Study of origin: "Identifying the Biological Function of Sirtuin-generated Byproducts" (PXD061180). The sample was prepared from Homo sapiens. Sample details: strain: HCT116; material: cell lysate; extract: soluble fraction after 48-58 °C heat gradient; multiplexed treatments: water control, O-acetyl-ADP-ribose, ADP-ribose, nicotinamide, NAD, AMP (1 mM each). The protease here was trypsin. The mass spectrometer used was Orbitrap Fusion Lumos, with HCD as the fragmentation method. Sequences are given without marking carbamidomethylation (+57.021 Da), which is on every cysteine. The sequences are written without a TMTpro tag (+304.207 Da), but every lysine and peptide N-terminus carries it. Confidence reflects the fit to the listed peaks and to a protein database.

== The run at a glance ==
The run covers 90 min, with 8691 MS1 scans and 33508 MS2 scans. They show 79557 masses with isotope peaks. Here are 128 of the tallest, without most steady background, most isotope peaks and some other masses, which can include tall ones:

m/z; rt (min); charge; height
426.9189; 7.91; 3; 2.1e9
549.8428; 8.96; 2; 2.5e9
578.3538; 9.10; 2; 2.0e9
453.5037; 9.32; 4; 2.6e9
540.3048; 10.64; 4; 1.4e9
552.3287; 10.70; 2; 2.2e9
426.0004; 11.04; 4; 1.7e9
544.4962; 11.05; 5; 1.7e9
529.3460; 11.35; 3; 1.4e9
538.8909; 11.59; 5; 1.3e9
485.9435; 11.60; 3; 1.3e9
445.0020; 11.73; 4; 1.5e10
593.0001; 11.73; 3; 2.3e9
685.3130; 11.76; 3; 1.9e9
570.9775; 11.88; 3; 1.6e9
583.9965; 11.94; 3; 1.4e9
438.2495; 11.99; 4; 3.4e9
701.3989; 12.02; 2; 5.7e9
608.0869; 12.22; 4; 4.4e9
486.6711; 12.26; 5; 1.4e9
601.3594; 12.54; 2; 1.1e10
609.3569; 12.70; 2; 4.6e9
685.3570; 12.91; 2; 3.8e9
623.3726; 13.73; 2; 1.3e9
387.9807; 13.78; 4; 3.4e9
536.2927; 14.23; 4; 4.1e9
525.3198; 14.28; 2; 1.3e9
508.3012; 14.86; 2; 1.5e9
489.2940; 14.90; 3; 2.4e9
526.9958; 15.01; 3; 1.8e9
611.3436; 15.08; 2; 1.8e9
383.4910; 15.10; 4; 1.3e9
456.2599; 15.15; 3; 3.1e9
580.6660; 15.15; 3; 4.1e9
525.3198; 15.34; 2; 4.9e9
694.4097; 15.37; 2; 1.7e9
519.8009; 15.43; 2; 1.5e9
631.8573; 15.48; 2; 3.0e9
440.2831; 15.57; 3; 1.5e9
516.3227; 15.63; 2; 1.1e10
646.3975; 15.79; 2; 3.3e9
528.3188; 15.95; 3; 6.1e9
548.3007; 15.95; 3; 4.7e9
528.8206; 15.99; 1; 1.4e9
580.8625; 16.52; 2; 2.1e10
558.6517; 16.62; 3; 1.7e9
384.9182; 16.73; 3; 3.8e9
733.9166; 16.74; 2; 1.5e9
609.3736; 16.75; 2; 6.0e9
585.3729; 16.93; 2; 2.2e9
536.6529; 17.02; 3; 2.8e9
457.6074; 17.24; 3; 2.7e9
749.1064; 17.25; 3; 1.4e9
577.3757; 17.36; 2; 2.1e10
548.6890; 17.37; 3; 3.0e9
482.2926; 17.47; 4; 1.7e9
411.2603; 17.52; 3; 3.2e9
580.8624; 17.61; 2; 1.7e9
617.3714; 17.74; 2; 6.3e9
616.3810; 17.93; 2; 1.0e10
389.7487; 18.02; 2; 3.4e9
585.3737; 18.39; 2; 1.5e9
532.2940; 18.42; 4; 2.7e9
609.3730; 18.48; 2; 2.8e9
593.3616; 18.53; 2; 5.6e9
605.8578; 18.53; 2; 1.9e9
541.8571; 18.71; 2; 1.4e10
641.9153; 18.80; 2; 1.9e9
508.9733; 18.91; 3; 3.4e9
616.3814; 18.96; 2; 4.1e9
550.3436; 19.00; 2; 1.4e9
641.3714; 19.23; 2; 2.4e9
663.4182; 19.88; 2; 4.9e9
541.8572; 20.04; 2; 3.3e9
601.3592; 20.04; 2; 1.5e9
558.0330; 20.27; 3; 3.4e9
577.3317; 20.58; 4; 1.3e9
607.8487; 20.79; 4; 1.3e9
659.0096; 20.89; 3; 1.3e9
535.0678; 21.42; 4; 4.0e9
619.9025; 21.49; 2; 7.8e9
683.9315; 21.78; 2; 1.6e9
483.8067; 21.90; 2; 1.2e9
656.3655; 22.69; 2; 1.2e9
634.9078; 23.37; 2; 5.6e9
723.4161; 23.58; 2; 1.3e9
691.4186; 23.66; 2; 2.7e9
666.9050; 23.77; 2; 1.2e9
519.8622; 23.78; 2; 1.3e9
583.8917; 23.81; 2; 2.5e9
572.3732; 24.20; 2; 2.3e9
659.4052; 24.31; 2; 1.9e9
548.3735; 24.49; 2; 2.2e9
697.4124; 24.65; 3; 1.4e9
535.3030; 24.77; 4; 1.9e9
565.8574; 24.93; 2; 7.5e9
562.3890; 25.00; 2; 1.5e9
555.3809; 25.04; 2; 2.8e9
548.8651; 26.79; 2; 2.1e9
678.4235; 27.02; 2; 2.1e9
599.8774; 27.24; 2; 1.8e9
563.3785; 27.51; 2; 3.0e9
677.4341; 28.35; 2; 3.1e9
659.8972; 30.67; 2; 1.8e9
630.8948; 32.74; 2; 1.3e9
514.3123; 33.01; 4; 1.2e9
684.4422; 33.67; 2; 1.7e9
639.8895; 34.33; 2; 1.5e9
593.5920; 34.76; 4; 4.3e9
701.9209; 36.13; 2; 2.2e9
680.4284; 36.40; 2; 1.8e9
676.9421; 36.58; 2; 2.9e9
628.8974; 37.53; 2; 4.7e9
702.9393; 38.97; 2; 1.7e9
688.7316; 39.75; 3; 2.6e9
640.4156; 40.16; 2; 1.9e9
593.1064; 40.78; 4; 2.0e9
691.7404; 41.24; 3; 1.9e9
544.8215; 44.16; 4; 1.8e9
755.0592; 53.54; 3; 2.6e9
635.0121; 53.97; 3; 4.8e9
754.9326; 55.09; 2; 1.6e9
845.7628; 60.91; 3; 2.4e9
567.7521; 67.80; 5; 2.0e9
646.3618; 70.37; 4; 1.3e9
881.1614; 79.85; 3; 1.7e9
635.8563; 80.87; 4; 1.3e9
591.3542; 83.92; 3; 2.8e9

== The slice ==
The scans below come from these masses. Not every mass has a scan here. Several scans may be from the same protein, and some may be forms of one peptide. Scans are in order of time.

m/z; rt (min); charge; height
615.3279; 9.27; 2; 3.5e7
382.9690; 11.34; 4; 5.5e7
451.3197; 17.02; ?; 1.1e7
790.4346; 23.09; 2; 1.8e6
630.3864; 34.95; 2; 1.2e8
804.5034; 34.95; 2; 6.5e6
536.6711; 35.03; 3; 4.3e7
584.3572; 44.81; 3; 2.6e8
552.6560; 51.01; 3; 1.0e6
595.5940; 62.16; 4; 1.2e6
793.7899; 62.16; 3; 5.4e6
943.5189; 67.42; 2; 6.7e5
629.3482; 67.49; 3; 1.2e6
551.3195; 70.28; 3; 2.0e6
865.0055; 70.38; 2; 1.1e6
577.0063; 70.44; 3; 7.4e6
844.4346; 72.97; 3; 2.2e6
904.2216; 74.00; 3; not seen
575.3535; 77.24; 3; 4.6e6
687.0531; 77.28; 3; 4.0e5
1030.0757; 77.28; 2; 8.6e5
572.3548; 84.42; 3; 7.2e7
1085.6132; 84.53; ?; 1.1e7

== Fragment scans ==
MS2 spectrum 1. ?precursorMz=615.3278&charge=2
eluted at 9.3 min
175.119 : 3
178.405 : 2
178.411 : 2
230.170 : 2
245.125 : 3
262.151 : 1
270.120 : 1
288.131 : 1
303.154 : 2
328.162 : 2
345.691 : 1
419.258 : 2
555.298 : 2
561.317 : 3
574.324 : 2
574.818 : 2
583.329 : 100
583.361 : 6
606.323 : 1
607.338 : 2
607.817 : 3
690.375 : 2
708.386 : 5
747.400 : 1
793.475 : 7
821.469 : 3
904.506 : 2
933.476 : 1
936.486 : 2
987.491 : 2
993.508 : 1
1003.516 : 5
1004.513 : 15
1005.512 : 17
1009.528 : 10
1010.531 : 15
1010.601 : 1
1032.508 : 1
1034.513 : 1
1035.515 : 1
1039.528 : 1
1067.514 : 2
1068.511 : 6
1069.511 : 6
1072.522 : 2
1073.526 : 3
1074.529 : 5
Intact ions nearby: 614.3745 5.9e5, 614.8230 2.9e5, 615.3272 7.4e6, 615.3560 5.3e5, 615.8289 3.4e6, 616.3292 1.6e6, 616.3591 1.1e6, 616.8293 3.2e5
Possible peptides:
1) NSTTIM(ox)SR, probability 90%
Peak labels: [(175.119, "y1+"), (245.125, "y2-NH3+"), (262.151, "y2+"), (303.154, "y5-H2O++"), (419.258, "b1+"), (583.329, "parent-CH4SO++"), (606.323, "parent-H2O++"), (607.338, "b3+"), (690.375, "b4-H2O+"), (708.386, "b4+"), (747.400, "y7-CH4SO+"), (793.475, "a5+"), (821.469, "b5+"), (904.506, "b6-CH4SO+")]

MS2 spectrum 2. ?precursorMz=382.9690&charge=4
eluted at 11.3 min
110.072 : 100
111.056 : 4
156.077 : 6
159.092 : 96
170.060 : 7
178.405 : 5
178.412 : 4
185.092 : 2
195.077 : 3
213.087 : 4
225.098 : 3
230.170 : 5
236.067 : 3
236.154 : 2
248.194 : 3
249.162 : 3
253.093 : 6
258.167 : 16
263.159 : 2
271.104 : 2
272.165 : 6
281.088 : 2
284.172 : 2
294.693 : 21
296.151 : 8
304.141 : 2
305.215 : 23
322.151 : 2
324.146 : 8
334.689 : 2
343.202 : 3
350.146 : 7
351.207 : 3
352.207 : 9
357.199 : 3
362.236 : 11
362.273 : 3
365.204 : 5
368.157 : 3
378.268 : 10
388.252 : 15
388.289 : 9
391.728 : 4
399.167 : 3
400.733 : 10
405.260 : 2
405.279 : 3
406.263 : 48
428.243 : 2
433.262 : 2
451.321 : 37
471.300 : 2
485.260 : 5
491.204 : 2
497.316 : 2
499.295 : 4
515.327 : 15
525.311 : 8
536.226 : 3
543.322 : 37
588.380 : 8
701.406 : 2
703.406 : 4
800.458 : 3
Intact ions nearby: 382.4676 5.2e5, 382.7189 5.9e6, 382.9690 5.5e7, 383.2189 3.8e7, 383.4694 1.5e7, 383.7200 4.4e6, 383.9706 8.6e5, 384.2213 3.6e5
Possible peptides:
1) THWPDHK, probability 99%
Peak labels: [(110.072, "Imm-H"), (159.092, "Imm-W"), (185.092, "int PD-CO"), (213.087, "int PD"), (225.098, "int DH-CO"), (253.093, "int DH"), (263.159, "b2-H2O++"), (272.165, "b2++"), (294.693, "y2++"), (296.151, "int HW-CO"), (305.215, "whole tag"), (324.146, "int HW"), (343.202, "y3-H2O++"), (350.146, "int PDH"), (352.207, "y3++"), (365.204, "b3++"), (378.268, "a1+"), (391.728, "y4-H2O++"), (399.167, "int WPD"), (400.733, "y4++"), (406.263, "b1+"), (451.321, "y1+"), (485.260, "y5-NH3++"), (515.327, "a2+"), (525.311, "b2-H2O+"), (536.226, "int HWPD"), (543.322, "b2+"), (588.380, "y2+"), (701.406, "a3+"), (703.406, "y3+"), (800.458, "y4+")]

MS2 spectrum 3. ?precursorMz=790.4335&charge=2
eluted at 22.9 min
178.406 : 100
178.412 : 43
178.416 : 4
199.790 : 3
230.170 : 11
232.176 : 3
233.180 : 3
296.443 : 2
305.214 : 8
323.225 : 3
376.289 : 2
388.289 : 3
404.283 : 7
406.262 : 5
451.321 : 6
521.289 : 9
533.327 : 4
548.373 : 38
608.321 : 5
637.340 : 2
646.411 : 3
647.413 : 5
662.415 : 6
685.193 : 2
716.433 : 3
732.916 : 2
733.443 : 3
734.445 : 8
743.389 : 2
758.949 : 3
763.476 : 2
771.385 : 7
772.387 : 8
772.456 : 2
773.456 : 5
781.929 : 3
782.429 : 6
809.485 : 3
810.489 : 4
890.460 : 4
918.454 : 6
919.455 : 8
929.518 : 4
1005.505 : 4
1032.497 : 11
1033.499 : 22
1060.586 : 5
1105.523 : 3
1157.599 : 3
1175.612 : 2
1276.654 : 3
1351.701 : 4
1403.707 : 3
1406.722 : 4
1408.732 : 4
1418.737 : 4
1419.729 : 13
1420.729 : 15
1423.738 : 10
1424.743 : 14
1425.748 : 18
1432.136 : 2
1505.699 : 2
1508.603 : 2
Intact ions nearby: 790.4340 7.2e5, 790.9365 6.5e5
Possible peptides:
1) TDSYFNPK, probability 99%
Peak labels: [(305.214, "whole tag"), (406.262, "b1+"), (451.321, "y1+"), (521.289, "b2+"), (548.373, "y2+"), (608.321, "b3+"), (662.415, "y3+"), (743.389, "a4+"), (771.385, "b4+"), (781.929, "parent-NH3++"), (782.429, "parent-NH3++ 13C"), (809.485, "y4+"), (890.460, "a5+"), (918.454, "b5+"), (1032.497, "b6+")]

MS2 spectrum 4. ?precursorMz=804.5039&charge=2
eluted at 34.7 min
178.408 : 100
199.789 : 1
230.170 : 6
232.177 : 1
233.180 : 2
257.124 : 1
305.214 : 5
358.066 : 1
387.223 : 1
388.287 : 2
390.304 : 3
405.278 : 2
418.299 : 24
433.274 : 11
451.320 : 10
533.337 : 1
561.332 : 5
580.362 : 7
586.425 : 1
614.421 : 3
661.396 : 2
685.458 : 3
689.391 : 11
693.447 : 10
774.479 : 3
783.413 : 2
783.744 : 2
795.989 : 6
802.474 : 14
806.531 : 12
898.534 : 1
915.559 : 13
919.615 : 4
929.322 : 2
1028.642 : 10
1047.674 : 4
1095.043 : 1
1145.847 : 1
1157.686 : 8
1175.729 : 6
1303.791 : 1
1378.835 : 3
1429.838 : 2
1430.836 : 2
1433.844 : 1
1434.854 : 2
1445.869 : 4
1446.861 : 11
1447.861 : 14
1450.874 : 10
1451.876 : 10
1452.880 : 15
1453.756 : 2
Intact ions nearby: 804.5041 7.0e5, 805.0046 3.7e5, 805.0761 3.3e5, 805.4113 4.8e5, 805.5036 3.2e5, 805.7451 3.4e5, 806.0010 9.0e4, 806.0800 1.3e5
Possible peptides:
1) QQQILLEK, probability 99%
Peak labels: [(305.214, "whole tag"), (405.278, "a1+"), (433.274, "b1+"), (451.320, "y1+"), (533.337, "a2+"), (561.332, "b2+"), (580.362, "y2+"), (661.396, "a3+"), (689.391, "b3+"), (693.447, "y3+"), (774.479, "a4+"), (795.989, "parent-NH3++"), (802.474, "b4+"), (806.531, "y4+"), (898.534, "b5-NH3+"), (915.559, "b5+"), (919.615, "y5+"), (1028.642, "b6+"), (1047.674, "y6+"), (1157.686, "b7+"), (1175.729, "y7+")]

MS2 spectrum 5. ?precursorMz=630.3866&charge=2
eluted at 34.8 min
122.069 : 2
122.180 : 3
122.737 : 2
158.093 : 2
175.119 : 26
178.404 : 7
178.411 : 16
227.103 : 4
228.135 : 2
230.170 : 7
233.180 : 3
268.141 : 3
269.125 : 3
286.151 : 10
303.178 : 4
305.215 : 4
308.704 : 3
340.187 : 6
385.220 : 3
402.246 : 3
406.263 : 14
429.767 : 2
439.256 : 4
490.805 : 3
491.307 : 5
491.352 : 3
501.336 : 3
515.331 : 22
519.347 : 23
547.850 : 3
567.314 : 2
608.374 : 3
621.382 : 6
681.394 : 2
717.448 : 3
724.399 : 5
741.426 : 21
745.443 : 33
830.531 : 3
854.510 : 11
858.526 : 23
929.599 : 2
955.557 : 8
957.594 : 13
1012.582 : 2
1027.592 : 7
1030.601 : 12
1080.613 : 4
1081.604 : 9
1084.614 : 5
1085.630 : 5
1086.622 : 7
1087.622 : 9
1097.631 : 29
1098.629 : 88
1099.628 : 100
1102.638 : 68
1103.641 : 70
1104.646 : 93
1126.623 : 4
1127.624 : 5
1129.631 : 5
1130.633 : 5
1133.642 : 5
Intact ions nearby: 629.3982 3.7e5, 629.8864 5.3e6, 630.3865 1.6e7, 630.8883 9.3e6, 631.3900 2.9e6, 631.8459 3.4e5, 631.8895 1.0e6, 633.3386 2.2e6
Possible peptides:
1) TLPELVQR, probability 99%
Peak labels: [(158.093, "y1-NH3+"), (175.119, "y1+"), (286.151, "y2-NH3+"), (303.178, "y2+"), (305.215, "whole tag"), (340.187, "int LPE"), (385.220, "y3-NH3+"), (402.246, "y3+"), (406.263, "b1+"), (439.256, "int PELV"), (491.352, "a2+"), (501.336, "b2-H2O+"), (515.331, "y4+"), (519.347, "b2+"), (567.314, "int PELVQ"), (621.382, "parent-H2O++"), (717.448, "a4+"), (724.399, "y6-NH3+"), (741.426, "y6+"), (745.443, "b4+"), (830.531, "a5+"), (854.510, "y7+"), (858.526, "b5+"), (929.599, "a6+"), (957.594, "b6+")]

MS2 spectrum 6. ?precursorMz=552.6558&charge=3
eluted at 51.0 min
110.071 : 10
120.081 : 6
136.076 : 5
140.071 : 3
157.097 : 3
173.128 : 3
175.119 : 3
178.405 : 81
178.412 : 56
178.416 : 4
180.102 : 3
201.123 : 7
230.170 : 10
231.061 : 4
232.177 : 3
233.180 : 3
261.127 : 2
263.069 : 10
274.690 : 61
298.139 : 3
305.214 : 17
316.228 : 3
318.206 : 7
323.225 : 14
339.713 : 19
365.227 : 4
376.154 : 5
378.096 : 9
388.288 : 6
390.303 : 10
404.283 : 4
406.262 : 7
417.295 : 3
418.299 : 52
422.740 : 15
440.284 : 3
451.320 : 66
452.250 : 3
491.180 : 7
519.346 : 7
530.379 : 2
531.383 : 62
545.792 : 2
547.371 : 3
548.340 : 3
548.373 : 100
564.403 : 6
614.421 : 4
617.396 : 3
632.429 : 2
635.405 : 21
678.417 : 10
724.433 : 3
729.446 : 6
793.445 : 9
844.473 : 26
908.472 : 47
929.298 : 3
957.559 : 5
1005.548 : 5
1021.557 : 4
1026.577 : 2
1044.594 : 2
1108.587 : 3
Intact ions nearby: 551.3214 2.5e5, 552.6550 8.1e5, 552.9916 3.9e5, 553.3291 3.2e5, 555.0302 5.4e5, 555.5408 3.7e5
Possible peptides:
1) ILM(ox)DDLSPK, probability 99%
Peak labels: [(173.128, "int LS-CO"), (201.123, "int LS"), (231.061, "int DD"), (261.127, "int LM(ox)"), (263.069, "int M(ox)D"), (274.690, "y2++"), (305.214, "whole tag"), (318.206, "y3++"), (376.154, "int LM(ox)D"), (378.096, "int M(ox)DD"), (390.303, "a1+"), (418.299, "b1+"), (451.320, "y1+"), (491.180, "int LM(ox)DD"), (531.383, "b2+"), (548.373, "y2+"), (614.421, "b3-CH4SO+"), (617.396, "y3-H2O+"), (635.405, "y3+"), (678.417, "b3+"), (729.446, "b4-CH4SO+"), (793.445, "b4+"), (844.473, "b5-CH4SO+"), (908.472, "b5+"), (957.559, "b6-CH4SO+"), (1021.557, "b6+"), (1044.594, "b7-CH4SO+"), (1108.587, "b7+")]

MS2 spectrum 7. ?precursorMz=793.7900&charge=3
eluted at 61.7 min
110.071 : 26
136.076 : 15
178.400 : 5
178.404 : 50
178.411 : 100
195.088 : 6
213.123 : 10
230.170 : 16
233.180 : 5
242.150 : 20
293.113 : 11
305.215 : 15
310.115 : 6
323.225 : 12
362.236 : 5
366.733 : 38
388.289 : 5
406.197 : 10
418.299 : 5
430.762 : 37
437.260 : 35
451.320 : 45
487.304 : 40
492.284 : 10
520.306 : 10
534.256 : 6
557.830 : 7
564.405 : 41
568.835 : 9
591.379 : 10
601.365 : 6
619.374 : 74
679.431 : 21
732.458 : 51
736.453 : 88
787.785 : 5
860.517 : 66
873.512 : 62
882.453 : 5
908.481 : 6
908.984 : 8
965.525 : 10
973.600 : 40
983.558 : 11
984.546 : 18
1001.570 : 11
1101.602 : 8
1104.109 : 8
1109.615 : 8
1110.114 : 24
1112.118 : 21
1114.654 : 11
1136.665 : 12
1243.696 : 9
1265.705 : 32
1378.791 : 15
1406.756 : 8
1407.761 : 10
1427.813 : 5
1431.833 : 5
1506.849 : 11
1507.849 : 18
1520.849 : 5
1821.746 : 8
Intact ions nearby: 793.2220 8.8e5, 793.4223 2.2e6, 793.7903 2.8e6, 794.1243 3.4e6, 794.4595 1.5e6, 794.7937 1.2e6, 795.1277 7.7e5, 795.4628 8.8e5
Possible peptides:
1) GTGVIQLYEIQHGDLK, probability 99%
Peak labels: [(110.071, "Imm-H"), (136.076, "Imm-Y"), (195.088, "int HG"), (242.150, "int IQ"), (293.113, "int YE"), (305.215, "whole tag"), (310.115, "int HGD"), (362.236, "b1+"), (406.197, "int LYE"), (437.260, "y5++"), (451.320, "y1+"), (492.284, "y6-H2O++"), (520.306, "b3+"), (534.256, "int QLYE"), (557.830, "y7++"), (564.405, "y2+"), (591.379, "a4+"), (601.365, "b4-H2O+"), (619.374, "b4+"), (679.431, "y3+"), (732.458, "b5+"), (736.453, "y4+"), (787.785, "parent-H2O+++"), (860.517, "b6+"), (873.512, "y5+"), (908.481, "b14++"), (908.984, "b14++ 13C"), (973.600, "b7+"), (983.558, "y6-H2O+"), (984.546, "y6-NH3+"), (1001.570, "y6+"), (1114.654, "y7+"), (1136.665, "b8+"), (1243.696, "y8+"), (1265.705, "b9+"), (1378.791, "b10+"), (1406.756, "y9+"), (1407.761, "y9+ 13C"), (1506.849, "b11+"), (1507.849, "b11+ 13C")]

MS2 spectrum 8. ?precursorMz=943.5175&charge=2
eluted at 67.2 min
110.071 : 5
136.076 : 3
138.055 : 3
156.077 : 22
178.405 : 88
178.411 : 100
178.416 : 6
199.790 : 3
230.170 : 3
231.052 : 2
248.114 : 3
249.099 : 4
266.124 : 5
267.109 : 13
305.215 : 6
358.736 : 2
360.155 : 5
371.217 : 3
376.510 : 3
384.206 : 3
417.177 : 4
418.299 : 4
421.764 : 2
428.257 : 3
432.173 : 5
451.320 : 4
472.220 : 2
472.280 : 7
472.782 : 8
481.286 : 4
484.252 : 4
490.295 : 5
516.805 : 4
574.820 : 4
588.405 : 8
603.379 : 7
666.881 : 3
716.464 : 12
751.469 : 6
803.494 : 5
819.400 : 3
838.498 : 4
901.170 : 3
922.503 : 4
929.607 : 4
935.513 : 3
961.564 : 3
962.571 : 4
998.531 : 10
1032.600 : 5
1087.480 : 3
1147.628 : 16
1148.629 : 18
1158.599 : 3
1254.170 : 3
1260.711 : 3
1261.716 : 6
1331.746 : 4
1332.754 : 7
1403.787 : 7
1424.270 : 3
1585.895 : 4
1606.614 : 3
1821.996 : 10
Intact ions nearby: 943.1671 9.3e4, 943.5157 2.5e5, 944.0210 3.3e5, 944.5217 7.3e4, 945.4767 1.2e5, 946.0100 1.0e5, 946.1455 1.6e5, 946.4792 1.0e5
Possible peptides:
1) GQILSSAADIAATVQH, probability 99%
Peak labels: [(110.071, "Imm-H"), (156.077, "y1+"), (266.124, "y2-H2O+"), (267.109, "y2-NH3+"), (305.215, "whole tag"), (472.280, "b2-H2O+"), (484.252, "y4+"), (490.295, "b2+"), (603.379, "b3+"), (716.464, "b4+"), (803.494, "b5+"), (961.564, "b7+"), (962.571, "b7+ 13C"), (1032.600, "b8+"), (1147.628, "b9+"), (1148.629, "b9+ 13C"), (1260.711, "b10+"), (1331.746, "b11+"), (1332.754, "b11+ 13C")]

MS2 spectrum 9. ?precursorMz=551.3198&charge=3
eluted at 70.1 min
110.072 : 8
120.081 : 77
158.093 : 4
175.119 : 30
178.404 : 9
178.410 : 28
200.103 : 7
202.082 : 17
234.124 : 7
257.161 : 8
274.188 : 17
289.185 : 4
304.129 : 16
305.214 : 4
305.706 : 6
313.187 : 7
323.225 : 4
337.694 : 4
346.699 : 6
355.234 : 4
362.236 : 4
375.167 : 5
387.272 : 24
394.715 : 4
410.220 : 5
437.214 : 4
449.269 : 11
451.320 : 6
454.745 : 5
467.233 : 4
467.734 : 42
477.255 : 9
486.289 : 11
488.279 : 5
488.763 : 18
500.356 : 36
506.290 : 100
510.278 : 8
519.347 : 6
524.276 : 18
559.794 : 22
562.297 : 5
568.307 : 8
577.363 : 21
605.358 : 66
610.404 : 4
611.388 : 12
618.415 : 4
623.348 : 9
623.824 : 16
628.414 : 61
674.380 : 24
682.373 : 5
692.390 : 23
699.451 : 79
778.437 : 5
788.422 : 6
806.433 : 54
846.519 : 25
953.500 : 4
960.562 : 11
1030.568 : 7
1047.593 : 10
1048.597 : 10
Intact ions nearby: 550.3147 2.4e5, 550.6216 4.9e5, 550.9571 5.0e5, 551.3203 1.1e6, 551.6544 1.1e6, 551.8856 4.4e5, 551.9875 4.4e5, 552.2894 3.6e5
Possible peptides:
1) GSGVSNFAQLIVR, probability 99%
Peak labels: [(120.081, "Imm-F"), (158.093, "y1-NH3+"), (175.119, "y1+"), (200.103, "int AQ"), (202.082, "int SN"), (257.161, "y2-NH3+"), (274.188, "y2+"), (305.214, "whole tag"), (313.187, "int AQL"), (355.234, "int QLI"), (362.236, "b1+"), (387.272, "y3+"), (449.269, "b2+"), (488.279, "b3-H2O+"), (500.356, "y4+"), (506.290, "b3+"), (577.363, "a4+"), (605.358, "b4+"), (611.388, "y5-NH3+"), (628.414, "y5+"), (674.380, "b5-H2O+"), (692.390, "b5+"), (699.451, "y6+"), (778.437, "a6+"), (788.422, "b6-H2O+"), (806.433, "b6+"), (846.519, "y7+"), (953.500, "b7+"), (960.562, "y8+"), (1030.568, "y9-NH3+"), (1047.593, "y9+"), (1048.597, "y9+ 13C")]

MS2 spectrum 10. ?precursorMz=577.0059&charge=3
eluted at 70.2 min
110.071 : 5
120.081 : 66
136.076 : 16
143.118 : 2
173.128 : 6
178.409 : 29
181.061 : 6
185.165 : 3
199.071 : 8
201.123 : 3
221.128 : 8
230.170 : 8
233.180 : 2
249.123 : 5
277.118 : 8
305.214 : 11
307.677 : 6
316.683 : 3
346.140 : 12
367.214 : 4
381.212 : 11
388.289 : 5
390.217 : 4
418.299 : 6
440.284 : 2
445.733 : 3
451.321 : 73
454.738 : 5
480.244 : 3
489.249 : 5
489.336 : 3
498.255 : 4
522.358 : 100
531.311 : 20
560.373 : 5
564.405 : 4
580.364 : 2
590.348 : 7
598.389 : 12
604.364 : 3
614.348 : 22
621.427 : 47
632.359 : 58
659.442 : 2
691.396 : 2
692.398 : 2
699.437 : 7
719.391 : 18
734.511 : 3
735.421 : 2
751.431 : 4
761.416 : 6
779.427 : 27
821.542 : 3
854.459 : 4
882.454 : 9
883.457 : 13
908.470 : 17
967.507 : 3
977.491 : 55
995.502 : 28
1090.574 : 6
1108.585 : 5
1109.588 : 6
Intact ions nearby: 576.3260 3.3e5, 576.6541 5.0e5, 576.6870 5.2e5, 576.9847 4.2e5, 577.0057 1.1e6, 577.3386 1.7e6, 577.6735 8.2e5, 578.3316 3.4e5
Possible peptides:
1) PETFESLVAK, probability 99%
Peak labels: [(120.081, "Imm-F"), (173.128, "int SL-CO"), (201.123, "int SL"), (221.128, "int TF-CO"), (249.123, "int TF"), (277.118, "int FE"), (305.214, "whole tag"), (451.321, "y1+"), (522.358, "y2+"), (531.311, "b2+"), (604.364, "a3+"), (614.348, "b3-H2O+"), (621.427, "y3+"), (632.359, "b3+"), (734.511, "y4+"), (751.431, "a4+"), (761.416, "b4-H2O+"), (779.427, "b4+"), (821.542, "y5+"), (908.470, "b5+"), (967.507, "a6+"), (977.491, "b6-H2O+"), (995.502, "b6+"), (1090.574, "b7-H2O+"), (1108.585, "b7+"), (1109.588, "b7+ 13C")]

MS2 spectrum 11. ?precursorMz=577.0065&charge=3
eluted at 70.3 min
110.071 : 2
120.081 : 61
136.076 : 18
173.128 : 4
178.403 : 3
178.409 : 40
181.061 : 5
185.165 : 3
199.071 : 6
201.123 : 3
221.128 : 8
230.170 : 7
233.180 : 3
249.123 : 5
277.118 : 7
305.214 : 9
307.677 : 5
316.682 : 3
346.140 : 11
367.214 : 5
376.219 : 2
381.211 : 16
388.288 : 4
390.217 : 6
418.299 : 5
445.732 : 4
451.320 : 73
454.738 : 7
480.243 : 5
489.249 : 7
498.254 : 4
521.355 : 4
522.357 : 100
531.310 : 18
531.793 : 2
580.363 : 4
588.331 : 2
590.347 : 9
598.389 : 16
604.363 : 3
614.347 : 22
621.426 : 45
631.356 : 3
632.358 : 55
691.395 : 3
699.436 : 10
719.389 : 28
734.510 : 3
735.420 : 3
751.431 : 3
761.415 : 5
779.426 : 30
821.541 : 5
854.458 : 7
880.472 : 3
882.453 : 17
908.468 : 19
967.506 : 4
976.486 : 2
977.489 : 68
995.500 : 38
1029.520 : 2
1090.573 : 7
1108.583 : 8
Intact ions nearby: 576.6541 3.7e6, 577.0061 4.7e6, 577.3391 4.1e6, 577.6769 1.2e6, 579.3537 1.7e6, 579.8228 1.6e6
The same precursor as scan 10 and at about the same time. Shared peaks include scan 10's b5+, b6+, b7+, y1+, y2+, y3+, y4+ and y5+.
Possible peptides:
1) PETFESLVAK, probability 99%
Peak labels: [(120.081, "Imm-F"), (173.128, "int SL-CO"), (201.123, "int SL"), (221.128, "int TF-CO"), (249.123, "int TF"), (277.118, "int FE"), (305.214, "whole tag"), (451.320, "y1+"), (522.357, "y2+"), (531.310, "b2+"), (604.363, "a3+"), (614.347, "b3-H2O+"), (621.426, "y3+"), (632.358, "b3+"), (734.510, "y4+"), (751.431, "a4+"), (761.415, "b4-H2O+"), (779.426, "b4+"), (821.541, "y5+"), (880.472, "a5+"), (908.468, "b5+"), (967.506, "a6+"), (977.489, "b6-H2O+"), (995.500, "b6+"), (1090.573, "b7-H2O+"), (1108.583, "b7+")]

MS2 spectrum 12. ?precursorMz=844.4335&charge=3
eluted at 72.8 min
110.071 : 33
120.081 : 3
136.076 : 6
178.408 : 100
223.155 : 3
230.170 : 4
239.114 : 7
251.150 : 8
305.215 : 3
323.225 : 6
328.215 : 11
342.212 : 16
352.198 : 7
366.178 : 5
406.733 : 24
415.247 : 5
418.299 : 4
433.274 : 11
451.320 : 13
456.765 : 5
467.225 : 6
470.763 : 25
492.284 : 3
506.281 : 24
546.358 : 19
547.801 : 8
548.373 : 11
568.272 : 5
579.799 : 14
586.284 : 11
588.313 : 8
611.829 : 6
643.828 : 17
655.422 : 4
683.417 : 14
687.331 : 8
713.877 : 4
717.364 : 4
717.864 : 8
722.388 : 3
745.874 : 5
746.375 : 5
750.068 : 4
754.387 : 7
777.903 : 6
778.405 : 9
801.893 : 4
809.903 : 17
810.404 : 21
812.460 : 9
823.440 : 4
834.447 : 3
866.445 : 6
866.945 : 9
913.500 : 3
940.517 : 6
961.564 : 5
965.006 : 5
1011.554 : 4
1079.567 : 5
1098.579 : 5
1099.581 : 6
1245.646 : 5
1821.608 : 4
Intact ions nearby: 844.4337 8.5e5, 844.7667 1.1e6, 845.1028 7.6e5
Possible peptides:
1) QLHEQAM(ox)QFGQLLTHLDTT, probability 99%
Peak labels: [(110.071, "Imm-H"), (120.081, "Imm-F"), (223.155, "int LH-CO"), (239.114, "int TH"), (251.150, "int LH"), (305.215, "whole tag"), (342.212, "b3++"), (352.198, "int LTH"), (366.178, "int HLD"), (406.733, "b4++"), (433.274, "b1+"), (467.225, "int THLD"), (470.763, "b5++"), (506.281, "b6++"), (546.358, "b2+"), (568.272, "y5-H2O+"), (579.799, "b7++"), (586.284, "y5+"), (643.828, "b8++"), (655.422, "a3+"), (683.417, "b3+"), (687.331, "y6+"), (717.364, "b9++"), (745.874, "b10++"), (746.375, "b10++ 13C"), (809.903, "b11++"), (810.404, "b11++ 13C"), (812.460, "b4+"), (866.445, "b12++"), (866.945, "b12++ 13C"), (913.500, "y8+"), (940.517, "b5+"), (965.006, "b14-NH3++"), (1011.554, "b6+"), (1098.579, "y10+"), (1099.581, "y10+ 13C"), (1245.646, "y11+")]

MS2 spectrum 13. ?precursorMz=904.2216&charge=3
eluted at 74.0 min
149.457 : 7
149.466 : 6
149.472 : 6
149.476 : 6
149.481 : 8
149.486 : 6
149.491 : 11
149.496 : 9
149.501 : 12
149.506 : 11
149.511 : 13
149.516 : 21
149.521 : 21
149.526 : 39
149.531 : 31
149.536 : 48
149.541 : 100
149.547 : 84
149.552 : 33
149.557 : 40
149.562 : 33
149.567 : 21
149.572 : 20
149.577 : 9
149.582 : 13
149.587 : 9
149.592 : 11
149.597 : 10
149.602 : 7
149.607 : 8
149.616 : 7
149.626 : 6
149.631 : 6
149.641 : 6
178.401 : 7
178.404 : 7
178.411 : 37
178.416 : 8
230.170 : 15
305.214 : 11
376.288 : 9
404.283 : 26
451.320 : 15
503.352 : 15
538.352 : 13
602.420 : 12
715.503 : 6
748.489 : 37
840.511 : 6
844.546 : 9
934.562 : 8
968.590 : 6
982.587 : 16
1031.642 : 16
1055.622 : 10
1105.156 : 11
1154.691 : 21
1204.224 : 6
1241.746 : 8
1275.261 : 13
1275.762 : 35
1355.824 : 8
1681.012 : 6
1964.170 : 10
Possible peptides:
1) VVVLEVQQRPQVPSVPISK, probability 99%
Peak labels: [(305.214, "whole tag"), (376.288, "a1+"), (404.283, "b1+"), (451.320, "y1+"), (503.352, "b2+"), (538.352, "y2+"), (602.420, "b3+"), (715.503, "b4+"), (748.489, "y4+"), (840.511, "b12++"), (844.546, "b5+"), (1031.642, "y7+"), (1241.746, "y9-NH3+"), (1355.824, "b9+")]

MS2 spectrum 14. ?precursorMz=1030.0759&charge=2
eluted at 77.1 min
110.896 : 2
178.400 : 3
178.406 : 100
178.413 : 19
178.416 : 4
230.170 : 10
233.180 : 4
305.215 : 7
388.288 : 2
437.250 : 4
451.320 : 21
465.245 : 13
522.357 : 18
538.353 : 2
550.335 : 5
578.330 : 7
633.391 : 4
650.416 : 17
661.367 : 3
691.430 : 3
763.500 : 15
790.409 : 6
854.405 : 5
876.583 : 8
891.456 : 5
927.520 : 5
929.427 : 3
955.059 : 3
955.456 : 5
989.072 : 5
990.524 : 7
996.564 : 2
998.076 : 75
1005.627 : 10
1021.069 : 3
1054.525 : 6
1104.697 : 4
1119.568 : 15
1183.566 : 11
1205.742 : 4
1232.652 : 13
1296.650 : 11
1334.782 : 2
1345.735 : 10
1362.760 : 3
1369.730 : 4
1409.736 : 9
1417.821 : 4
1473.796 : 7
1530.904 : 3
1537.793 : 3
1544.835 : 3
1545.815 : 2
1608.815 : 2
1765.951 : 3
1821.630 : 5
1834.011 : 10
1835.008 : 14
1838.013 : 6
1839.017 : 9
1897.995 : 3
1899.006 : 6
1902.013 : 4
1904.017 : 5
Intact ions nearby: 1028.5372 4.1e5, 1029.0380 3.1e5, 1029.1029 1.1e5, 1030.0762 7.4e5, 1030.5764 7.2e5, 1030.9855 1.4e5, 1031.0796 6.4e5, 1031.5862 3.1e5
Possible peptides:
1) CLM(ox)ETVELLQAK, probability 99%
Peak labels: [(305.215, "whole tag"), (437.250, "a1+"), (451.320, "y1+"), (465.245, "b1+"), (522.357, "y2+"), (550.335, "a2+"), (578.330, "b2+"), (633.391, "y3-NH3+"), (650.416, "y3+"), (661.367, "b3-CH4SO+"), (763.500, "y4+"), (790.409, "b4-CH4SO+"), (854.405, "b4+"), (876.583, "y5+"), (891.456, "b5-CH4SO+"), (955.456, "b5+"), (990.524, "b6-CH4SO+"), (998.076, "parent-CH4SO++"), (1005.627, "y6+"), (1021.069, "parent-H2O++"), (1054.525, "b6+"), (1104.697, "y7+"), (1119.568, "b7-CH4SO+"), (1183.566, "b7+"), (1205.742, "y8+"), (1232.652, "b8-CH4SO+"), (1296.650, "b8+"), (1334.782, "y9+"), (1345.735, "b9-CH4SO+"), (1409.736, "b9+"), (1417.821, "y10-CH4SO+"), (1473.796, "b10-CH4SO+"), (1530.904, "y11-CH4SO+"), (1537.793, "b10+"), (1544.835, "b11-CH4SO+")]

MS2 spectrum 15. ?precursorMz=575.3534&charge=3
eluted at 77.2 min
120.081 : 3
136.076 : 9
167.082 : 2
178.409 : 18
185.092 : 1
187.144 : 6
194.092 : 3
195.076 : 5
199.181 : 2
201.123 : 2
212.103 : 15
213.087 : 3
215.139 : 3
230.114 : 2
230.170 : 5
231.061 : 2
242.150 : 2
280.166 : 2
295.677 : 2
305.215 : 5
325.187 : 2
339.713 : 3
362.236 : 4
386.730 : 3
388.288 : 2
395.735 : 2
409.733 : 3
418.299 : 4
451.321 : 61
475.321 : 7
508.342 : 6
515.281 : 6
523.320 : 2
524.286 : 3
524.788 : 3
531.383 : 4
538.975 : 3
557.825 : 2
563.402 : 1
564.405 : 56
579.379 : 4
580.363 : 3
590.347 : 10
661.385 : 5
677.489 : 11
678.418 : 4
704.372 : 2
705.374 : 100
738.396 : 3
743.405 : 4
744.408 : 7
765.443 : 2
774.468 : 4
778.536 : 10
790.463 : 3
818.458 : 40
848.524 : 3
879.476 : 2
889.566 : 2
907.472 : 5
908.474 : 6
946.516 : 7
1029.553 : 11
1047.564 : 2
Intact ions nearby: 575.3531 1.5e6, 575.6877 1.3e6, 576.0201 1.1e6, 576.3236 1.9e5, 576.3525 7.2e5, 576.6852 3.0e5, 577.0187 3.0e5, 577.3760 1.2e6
Possible peptides:
1) GLDDIQTLIK, probability 99%
Peak labels: [(187.144, "int TL-CO"), (212.103, "int QT-H2O"), (215.139, "int TL"), (230.114, "int QT"), (231.061, "int DD"), (242.150, "int IQ"), (305.215, "whole tag"), (362.236, "b1+"), (451.321, "y1+"), (475.321, "b2+"), (564.405, "y2+"), (590.347, "b3+"), (677.489, "y3+"), (705.374, "b4+"), (778.536, "y4+"), (790.463, "a5+"), (818.458, "b5+"), (889.566, "y5-NH3+"), (946.516, "b6+"), (1029.553, "b7-H2O+"), (1047.564, "b7+")]

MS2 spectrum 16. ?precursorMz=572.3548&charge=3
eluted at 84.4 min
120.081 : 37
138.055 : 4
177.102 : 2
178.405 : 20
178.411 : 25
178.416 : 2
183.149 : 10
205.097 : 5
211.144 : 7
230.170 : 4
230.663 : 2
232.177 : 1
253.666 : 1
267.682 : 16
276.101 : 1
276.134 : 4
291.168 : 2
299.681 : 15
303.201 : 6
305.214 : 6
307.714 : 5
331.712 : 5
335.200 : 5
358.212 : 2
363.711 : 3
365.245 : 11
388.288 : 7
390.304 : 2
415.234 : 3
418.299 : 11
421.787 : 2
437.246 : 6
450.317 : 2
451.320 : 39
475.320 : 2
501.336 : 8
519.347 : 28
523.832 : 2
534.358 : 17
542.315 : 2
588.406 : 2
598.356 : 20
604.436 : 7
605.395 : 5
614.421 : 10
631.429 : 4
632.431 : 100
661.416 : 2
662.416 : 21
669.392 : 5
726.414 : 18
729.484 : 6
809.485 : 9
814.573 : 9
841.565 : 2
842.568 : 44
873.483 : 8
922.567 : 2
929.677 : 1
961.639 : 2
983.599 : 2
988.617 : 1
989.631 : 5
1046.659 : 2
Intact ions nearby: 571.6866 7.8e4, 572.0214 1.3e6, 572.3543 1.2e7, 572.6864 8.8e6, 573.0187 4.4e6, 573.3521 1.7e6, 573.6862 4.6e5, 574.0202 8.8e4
Possible peptides:
1) LTLPLFGAM(ox)K, probability 99%
Peak labels: [(120.081, "Imm-F"), (177.102, "int FG-CO"), (183.149, "int LP-CO"), (205.097, "int FG"), (211.144, "int LP"), (267.682, "y2-CH4SO++"), (276.101, "int GAM(ox)"), (276.134, "int FGA"), (291.168, "y2-NH3++"), (299.681, "y2++"), (303.201, "y3-CH4SO++"), (305.214, "whole tag"), (331.712, "y4-CH4SO++"), (335.200, "y3++"), (358.212, "int PLF"), (363.711, "y4++"), (390.304, "a1+"), (415.234, "int PLFG"), (418.299, "b1+"), (437.246, "y5++"), (451.320, "y1+"), (501.336, "b2-H2O+"), (519.347, "b2+"), (534.358, "y2-CH4SO+"), (542.315, "y7++"), (598.356, "y2+"), (604.436, "a3+"), (605.395, "y3-CH4SO+"), (614.421, "b3-H2O+"), (632.431, "b3+"), (662.416, "y4-CH4SO+"), (669.392, "y3+"), (726.414, "y4+"), (729.484, "b4+"), (809.485, "y5-CH4SO+"), (814.573, "a5+"), (842.568, "b5+"), (873.483, "y5+"), (922.567, "y6-CH4SO+"), (961.639, "a6+"), (989.631, "b6+"), (1046.659, "b7+")]

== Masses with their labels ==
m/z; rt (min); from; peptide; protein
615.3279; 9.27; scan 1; NSTTIM(ox)SR; PABIR2
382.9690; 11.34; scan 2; THWPDHK; USP19
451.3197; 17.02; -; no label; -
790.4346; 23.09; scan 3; TDSYFNPK; TRMT1L
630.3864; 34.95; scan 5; TLPELVQR; DCTN2
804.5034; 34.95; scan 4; QQQILLEK; SLC4A1AP
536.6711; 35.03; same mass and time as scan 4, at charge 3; QQQILLEK; SLC4A1AP
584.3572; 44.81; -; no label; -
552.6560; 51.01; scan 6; ILM(ox)DDLSPK; PABIR2
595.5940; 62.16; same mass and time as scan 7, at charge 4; GTGVIQLYEIQHGDLK; DNAAF10
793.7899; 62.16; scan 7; GTGVIQLYEIQHGDLK; DNAAF10
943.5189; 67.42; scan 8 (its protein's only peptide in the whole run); GQILSSAADIAATVQH; OSGEPL1 (rests on one peptide)
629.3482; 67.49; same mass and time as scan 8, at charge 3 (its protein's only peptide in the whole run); GQILSSAADIAATVQH; OSGEPL1 (rests on one peptide)
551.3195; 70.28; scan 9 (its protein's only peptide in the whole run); GSGVSNFAQLIVR; PTPRK (rests on one peptide)
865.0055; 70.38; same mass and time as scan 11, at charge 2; PETFESLVAK; SLC4A1AP
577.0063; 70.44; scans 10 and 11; PETFESLVAK; SLC4A1AP
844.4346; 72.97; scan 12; QLHEQAM(ox)QFGQLLTHLDTT; DCTN2
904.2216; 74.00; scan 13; VVVLEVQQRPQVPSVPISK; USP19
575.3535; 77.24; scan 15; GLDDIQTLIK; TRMT1L
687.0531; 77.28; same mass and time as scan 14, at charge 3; CLM(ox)ETVELLQAK; DCTN2
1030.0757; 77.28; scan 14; CLM(ox)ETVELLQAK; DCTN2
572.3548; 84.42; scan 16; LTLPLFGAM(ox)K; SLC4A1AP
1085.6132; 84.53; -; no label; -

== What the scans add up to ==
- Scans 1 and 6: 2 peptides of PABIR family member 2 (PABIR2, Q7Z309). These scans cover residues 49-56 and 239-247 of its 247 residues.
- Scans 2 and 13: 2 peptides of Ubiquitin carboxyl-terminal hydrolase 19 (USP19, O94966). These scans cover residues 772-790 and 824-830 of its 1318 residues.
- Scans 3 and 15: 2 peptides of tRNA (guanine(27)-N(2))-dimethyltransferase (TRMT1L, Q7Z2T5). These scans cover residues 248-255 and 552-561 of its 733 residues.
- Scans 4, 10, 11 and 16: 3 peptides of Kanadaptin (SLC4A1AP, Q9BWU0). These scans cover residues 244-251, 442-451 and 549-558 of its 742 residues.
- Scans 5, 12 and 14: 3 peptides of Dynactin subunit 2 (DCTN2, Q13561). These scans cover residues 256-267, 325-332 and 338-356 of its 401 residues.